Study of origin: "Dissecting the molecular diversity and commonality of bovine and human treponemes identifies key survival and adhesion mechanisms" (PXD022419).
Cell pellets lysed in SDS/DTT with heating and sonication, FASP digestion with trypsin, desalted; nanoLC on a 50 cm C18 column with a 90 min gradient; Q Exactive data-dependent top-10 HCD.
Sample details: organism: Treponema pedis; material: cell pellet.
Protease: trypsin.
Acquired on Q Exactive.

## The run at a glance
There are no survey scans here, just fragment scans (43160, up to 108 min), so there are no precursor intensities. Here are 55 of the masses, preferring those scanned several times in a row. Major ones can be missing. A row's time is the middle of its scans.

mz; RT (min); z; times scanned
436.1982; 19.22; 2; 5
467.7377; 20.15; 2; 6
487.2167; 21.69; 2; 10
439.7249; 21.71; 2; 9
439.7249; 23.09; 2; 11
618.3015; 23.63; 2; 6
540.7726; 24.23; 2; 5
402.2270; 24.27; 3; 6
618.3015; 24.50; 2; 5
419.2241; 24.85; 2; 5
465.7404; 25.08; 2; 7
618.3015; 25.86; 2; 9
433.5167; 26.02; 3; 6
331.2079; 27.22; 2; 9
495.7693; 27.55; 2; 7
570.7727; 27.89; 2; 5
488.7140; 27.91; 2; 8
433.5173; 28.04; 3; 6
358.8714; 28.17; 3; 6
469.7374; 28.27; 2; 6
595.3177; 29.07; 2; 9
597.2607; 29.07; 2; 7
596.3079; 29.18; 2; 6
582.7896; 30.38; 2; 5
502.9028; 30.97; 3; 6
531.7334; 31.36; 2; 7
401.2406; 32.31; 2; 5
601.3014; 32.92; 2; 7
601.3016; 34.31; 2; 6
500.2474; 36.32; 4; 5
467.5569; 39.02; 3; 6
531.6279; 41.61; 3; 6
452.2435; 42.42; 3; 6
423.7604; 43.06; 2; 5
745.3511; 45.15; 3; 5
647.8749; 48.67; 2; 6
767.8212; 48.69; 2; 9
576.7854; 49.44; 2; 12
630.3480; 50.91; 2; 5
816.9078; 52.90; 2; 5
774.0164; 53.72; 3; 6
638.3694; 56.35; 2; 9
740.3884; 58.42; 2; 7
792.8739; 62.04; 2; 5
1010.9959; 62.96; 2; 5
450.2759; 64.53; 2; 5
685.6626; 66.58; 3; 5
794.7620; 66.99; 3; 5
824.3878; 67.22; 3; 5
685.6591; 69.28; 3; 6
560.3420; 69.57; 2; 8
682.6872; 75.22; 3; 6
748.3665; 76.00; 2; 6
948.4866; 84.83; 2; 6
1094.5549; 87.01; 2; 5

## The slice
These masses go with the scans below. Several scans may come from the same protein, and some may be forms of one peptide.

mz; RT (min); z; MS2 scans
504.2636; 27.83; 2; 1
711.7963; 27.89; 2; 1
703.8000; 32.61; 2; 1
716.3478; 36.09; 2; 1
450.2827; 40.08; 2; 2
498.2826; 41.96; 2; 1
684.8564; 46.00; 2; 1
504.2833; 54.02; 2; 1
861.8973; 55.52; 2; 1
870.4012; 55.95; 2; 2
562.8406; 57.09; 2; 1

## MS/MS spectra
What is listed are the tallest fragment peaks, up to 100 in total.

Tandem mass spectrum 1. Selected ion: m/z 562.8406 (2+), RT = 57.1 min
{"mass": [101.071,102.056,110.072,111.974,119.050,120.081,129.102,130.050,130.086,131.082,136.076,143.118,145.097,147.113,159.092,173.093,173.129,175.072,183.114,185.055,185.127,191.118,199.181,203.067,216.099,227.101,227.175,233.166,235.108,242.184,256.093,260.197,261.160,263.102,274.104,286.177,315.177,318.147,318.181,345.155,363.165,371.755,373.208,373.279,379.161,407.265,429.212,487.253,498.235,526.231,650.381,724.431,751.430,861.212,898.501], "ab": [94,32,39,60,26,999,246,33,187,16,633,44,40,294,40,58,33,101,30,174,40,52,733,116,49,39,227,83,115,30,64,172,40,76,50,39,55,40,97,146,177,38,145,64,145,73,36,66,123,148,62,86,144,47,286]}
Call: IIFTNYLLK (99%)
Protein: Ig-like domain-containing protein (TPE_0370, S6A2Q0, Treponema pedis)
Explained peaks: {"120.081": "immonium F", "199.181": "a2", "136.076": "immonium Y", "147.113": "y1", "898.501": "y7", "129.102": "y1-H2O", "227.175": "b2", "130.086": "y1-NH3", "363.165": "int. FTN", "260.197": "y2", "526.231": "int. FTNY", "345.155": "int. FTN-H2O", "379.161": "int. TNY", "751.430": "y6", "233.166": "int. IF-CO", "373.279": "y3", "650.381": "y5", "216.099": "int. TN", "261.160": "int. IF", "242.184": "y2-H2O"}

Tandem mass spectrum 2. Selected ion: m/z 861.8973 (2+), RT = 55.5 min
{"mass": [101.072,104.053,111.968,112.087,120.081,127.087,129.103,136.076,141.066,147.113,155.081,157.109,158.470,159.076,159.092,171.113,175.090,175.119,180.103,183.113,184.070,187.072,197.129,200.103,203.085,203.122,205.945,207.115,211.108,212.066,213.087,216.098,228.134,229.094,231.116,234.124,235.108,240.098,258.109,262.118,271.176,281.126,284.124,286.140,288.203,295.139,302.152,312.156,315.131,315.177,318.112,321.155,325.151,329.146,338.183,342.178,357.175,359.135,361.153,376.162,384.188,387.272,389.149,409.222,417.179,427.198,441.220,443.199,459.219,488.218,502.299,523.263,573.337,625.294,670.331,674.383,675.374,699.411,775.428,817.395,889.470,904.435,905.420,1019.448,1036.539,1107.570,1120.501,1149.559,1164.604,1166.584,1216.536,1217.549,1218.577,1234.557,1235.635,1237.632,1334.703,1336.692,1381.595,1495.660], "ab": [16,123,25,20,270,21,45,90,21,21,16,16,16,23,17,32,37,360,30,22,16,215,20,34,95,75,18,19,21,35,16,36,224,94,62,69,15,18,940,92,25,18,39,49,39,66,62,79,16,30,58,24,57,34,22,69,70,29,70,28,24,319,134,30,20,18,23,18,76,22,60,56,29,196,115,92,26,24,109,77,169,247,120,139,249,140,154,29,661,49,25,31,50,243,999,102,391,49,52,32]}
Call: INNFNTDSFFNAYR (99%)
Protein: HD domain-containing protein (TPE_1934, S6A0X3, Treponema pedis)
Explained peaks: {"175.119": "y1", "120.081": "immonium F", "904.435": "y7", "1234.557": "y10", "228.134": "b2", "1120.501": "y9", "1019.448": "y8", "670.331": "y5", "136.076": "immonium Y", "817.395": "y6", "342.178": "b3", "325.151": "b3-NH3", "523.263": "y4", "1381.595": "y11", "1495.660": "y12", "1217.549": "y10-H2O 13C", "409.222": "y3", "376.162": "int. NNF", "1216.536": "y10-H2O", "321.155": "y2-NH3", "338.183": "y2", "211.108": "b2-NH3", "112.087": "immonium R-NH3", "157.109": "y1-H2O"}
Further peaks fit a co-eluting peptide: ADAMVAGAFNTTADVLR (2+, m/z 861.93): b2 187.072, b3 258.109, y2 288.203, y3 387.272, b4 389.149, b5 488.218, y4 502.299, y5 573.337, y6 674.383, y7 775.428, y8 889.470, y9 1036.539, y11 1164.604, y12 1235.635, y13 1334.703

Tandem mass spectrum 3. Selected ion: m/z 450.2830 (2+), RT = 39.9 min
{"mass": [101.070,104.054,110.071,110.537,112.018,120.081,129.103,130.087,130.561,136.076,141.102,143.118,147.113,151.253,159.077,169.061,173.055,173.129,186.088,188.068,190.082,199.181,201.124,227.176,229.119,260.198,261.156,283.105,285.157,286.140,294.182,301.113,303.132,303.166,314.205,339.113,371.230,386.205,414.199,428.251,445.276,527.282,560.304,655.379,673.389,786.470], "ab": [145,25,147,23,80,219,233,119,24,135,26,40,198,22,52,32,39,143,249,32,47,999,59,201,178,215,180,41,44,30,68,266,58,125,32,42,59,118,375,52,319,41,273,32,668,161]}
Call: ILLDGQIK (98%)
Protein: HD domain-containing protein (TPE_1934, S6A0X3, Treponema pedis)
Explained peaks: {"199.181": "a2", "673.389": "y6", "414.199": "int. LDGQ", "445.276": "y4", "560.304": "y5", "301.113": "int. DGQ", "186.088": "int. GQ", "129.103": "y1-H2O", "260.198": "y2", "227.176": "b2", "147.113": "y1", "229.119": "int. LD", "786.470": "y7", "101.070": "immonium Q", "130.087": "y1-NH3", "201.124": "int. LD-CO", "371.230": "y3-NH3", "428.251": "y4-NH3", "173.055": "int. DG", "655.379": "y6-H2O", "286.140": "int. LDG"}

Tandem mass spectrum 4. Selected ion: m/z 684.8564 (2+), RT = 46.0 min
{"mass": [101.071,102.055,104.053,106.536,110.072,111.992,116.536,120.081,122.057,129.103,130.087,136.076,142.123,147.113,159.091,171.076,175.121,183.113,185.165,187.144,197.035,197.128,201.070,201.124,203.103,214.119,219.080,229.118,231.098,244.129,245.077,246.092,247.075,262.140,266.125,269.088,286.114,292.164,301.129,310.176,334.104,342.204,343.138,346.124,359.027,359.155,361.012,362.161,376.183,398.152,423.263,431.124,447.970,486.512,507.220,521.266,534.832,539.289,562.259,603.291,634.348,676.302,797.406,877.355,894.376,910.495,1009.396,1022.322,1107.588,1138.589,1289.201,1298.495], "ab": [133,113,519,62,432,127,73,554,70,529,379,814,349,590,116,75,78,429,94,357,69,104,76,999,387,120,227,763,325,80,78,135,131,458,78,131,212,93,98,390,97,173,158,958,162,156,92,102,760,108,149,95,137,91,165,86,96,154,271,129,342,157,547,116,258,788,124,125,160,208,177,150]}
Call: TEDIIYLTSTGR (99%)
Protein: Fibronectin type III (TPE_0967, S5ZZ38, Treponema pedis)
Explained peaks: {"346.124": "b3", "136.076": "immonium Y", "910.495": "y8", "797.406": "y7", "203.103": "a2", "634.348": "y6", "231.098": "b2", "1138.589": "y10", "342.204": "int. DII", "102.055": "immonium E", "521.266": "y5", "175.121": "y1"}
Further peaks fit a co-eluting peptide: IDMDSMNWNDK (2+, m/z 684.78): y1 147.113, b2 229.118, y2 262.140, y3 376.183, y4 562.259, y5 676.302, y7 894.376, y8 1009.396

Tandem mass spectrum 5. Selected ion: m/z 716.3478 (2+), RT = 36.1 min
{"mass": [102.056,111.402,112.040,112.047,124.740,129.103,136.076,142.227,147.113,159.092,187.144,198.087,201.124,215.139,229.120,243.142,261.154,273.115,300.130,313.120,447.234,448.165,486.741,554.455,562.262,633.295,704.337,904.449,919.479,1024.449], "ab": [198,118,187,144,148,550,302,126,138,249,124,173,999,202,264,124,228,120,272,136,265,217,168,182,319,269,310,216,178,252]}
Call: VEGGGQSLAADWNK (99%)
Protein: Ig-like domain-containing protein (TPE_0370, S6A2Q0, Treponema pedis)
Explained peaks: {"201.124": "a2", "129.103": "y1-H2O", "562.262": "y4", "704.337": "y6", "300.130": "int. GGGQ", "633.295": "y5", "447.234": "y3", "229.120": "b2", "159.092": "immonium W", "261.154": "y2", "904.449": "y8", "102.056": "immonium E", "147.113": "y1"}

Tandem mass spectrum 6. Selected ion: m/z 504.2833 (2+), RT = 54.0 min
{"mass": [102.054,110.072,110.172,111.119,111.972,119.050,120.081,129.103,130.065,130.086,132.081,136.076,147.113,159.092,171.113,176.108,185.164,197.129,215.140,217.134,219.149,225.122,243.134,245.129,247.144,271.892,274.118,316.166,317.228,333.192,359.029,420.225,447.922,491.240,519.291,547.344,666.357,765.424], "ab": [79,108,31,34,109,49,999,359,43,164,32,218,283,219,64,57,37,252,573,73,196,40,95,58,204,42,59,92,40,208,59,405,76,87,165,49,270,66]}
Call: ELVFVSWK (99%)
Protein: Uncharacterized protein (FUT82_07425, A0A0B7GVD1, Treponema phagedenis)
Explained peaks: {"120.081": "immonium F", "215.140": "a2", "420.225": "y3", "129.103": "y1-H2O", "147.113": "y1", "666.357": "y5", "159.092": "immonium W", "333.192": "y2", "247.144": "int. VF", "219.149": "int. VF-CO", "519.291": "y4", "130.086": "y1-NH3", "243.134": "b2", "316.166": "y2-NH3", "102.054": "a1", "765.424": "y6", "274.118": "int. SW", "225.122": "b2-H2O"}

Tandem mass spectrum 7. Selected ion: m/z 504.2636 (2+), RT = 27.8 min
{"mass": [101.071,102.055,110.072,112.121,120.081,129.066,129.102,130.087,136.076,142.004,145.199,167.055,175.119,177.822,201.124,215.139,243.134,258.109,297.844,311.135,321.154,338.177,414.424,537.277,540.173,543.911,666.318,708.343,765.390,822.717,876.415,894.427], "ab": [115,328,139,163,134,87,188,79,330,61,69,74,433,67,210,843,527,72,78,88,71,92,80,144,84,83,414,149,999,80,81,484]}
Call: IEVEQAYR (99%)
Protein: Ig-like domain-containing protein (TPE_0370, S6A2Q0, Treponema pedis)
Explained peaks: {"765.390": "y6", "215.139": "a2", "243.134": "b2", "894.427": "y7", "175.119": "y1", "666.318": "y5", "136.076": "immonium Y", "102.055": "immonium E", "537.277": "y4", "101.071": "immonium Q", "338.177": "y2", "876.415": "y7-H2O", "258.109": "int. EQ", "321.154": "y2-NH3"}

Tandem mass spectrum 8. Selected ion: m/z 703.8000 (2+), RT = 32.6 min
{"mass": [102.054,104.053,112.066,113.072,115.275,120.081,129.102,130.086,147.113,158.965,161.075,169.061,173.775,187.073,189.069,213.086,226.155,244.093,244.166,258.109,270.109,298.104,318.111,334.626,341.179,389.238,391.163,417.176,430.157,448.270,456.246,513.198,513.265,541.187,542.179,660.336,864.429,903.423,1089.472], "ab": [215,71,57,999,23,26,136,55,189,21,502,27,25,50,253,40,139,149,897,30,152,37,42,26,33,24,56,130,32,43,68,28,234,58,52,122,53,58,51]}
Call: GMEGENEFGPDPK (99%)
Protein: Aminopeptidase C (TPE_0618, S6A830, Treponema pedis)
Explained peaks: {"244.166": "y2", "161.075": "a2", "189.069": "b2", "513.265": "y5", "102.054": "immonium E", "147.113": "y1", "270.109": "int. GPD", "244.093": "int. EN", "226.155": "y2-H2O", "129.102": "y1-H2O", "417.176": "int. FGPD", "660.336": "y6", "104.053": "immonium M", "456.246": "y4", "903.423": "y8", "391.163": "int. NEF", "130.086": "y1-NH3", "187.073": "int. EG", "318.111": "b3", "213.086": "int. PD", "341.179": "y3-H2O", "430.157": "int. EGEN", "169.061": "int. EG-H2O", "120.081": "immonium F"}

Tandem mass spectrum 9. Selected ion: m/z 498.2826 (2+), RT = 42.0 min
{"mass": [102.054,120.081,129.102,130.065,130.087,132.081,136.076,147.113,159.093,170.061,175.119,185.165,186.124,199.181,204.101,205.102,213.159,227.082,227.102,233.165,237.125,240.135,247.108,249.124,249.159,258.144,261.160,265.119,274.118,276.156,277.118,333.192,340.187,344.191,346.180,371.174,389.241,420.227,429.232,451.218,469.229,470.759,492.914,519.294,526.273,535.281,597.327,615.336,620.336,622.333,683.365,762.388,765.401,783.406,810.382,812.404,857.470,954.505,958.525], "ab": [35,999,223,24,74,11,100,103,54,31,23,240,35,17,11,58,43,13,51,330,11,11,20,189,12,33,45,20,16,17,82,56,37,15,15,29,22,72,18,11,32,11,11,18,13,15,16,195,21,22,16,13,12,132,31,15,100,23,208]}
Call: VIYTVSWK (99%)
Protein: Ig-like domain-containing protein (TPE_0370, S6A2Q0, Treponema pedis)
Explained peaks: {"185.165": "a2", "129.102": "y1-H2O", "783.406": "y6", "147.113": "y1", "136.076": "immonium Y", "130.087": "y1-NH3", "420.227": "y3", "333.192": "y2", "159.093": "immonium W", "213.159": "b2", "620.336": "y5", "519.294": "y4", "765.401": "y6-H2O", "451.218": "int. YTVS"}

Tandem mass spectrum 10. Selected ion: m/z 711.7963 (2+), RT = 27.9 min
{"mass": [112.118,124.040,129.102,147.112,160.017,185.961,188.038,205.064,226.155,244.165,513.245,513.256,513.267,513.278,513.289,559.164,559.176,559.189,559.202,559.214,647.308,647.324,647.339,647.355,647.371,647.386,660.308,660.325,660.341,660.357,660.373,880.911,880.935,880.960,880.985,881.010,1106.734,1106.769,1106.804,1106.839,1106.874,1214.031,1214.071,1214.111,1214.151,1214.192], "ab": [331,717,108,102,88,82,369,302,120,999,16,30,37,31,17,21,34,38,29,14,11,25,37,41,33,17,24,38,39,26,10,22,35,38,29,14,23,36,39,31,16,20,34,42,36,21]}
Compared with scan 8, this peptide measures about 15.99 Da heavier. The peaks in common include that scan's y1, y2, y5 and y6. Moved by the same mass: scan 8's b2 to 205.064.
Call: GM(ox)EGENEFGPDPK (90%)
Protein: Aminopeptidase C (TPE_0618, S6A830, Treponema pedis)
Explained peaks: {"244.165": "y2", "205.064": "b2", "226.155": "y2-H2O", "129.102": "y1-H2O", "147.112": "y1", "660.341": "y6", "513.267": "y5"}

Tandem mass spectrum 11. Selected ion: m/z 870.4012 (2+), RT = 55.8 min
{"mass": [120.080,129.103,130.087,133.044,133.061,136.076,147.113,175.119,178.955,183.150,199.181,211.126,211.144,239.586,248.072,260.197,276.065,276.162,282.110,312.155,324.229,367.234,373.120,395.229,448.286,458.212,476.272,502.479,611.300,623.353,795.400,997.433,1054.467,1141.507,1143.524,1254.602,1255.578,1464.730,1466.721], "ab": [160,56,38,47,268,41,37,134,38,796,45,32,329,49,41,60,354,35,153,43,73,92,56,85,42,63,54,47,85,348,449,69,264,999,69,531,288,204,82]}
Call: none found

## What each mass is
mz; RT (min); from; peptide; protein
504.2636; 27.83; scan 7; IEVEQAYR; Ig-like domain-containing protein (S6A2Q0)
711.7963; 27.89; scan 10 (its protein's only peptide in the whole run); GM(ox)EGENEFGPDPK; Aminopeptidase C (S6A830) (rests on one peptide)
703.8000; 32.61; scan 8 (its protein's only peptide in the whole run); GMEGENEFGPDPK; Aminopeptidase C (S6A830) (rests on one peptide)
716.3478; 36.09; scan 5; VEGGGQSLAADWNK; Ig-like domain-containing protein (S6A2Q0)
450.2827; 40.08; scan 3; ILLDGQIK; HD domain-containing protein (S6A0X3)
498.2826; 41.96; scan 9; VIYTVSWK; Ig-like domain-containing protein (S6A2Q0)
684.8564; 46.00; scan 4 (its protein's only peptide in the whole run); TEDIIYLTSTGR; Fibronectin type III (S5ZZ38) (rests on one peptide)
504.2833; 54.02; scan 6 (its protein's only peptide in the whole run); ELVFVSWK; Uncharacterized protein (A0A0B7GVD1) (rests on one peptide)
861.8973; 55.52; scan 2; INNFNTDSFFNAYR; HD domain-containing protein (S6A0X3)
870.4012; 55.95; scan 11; unknown; -
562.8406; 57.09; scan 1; IIFTNYLLK; Ig-like domain-containing protein (S6A2Q0)

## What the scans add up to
- Scans 1, 5, 7 and 9: 4 peptides of Ig-like domain-containing protein (TPE_0370, S6A2Q0, Treponema pedis). These scans cover residues 648-655, 778-791, 837-845 and 961-968 of its 968 residues.
- Scans 2 and 3: 2 peptides of HD domain-containing protein (TPE_1934, S6A0X3, Treponema pedis). These scans cover residues 312-319 and 385-398 of its 398 residues.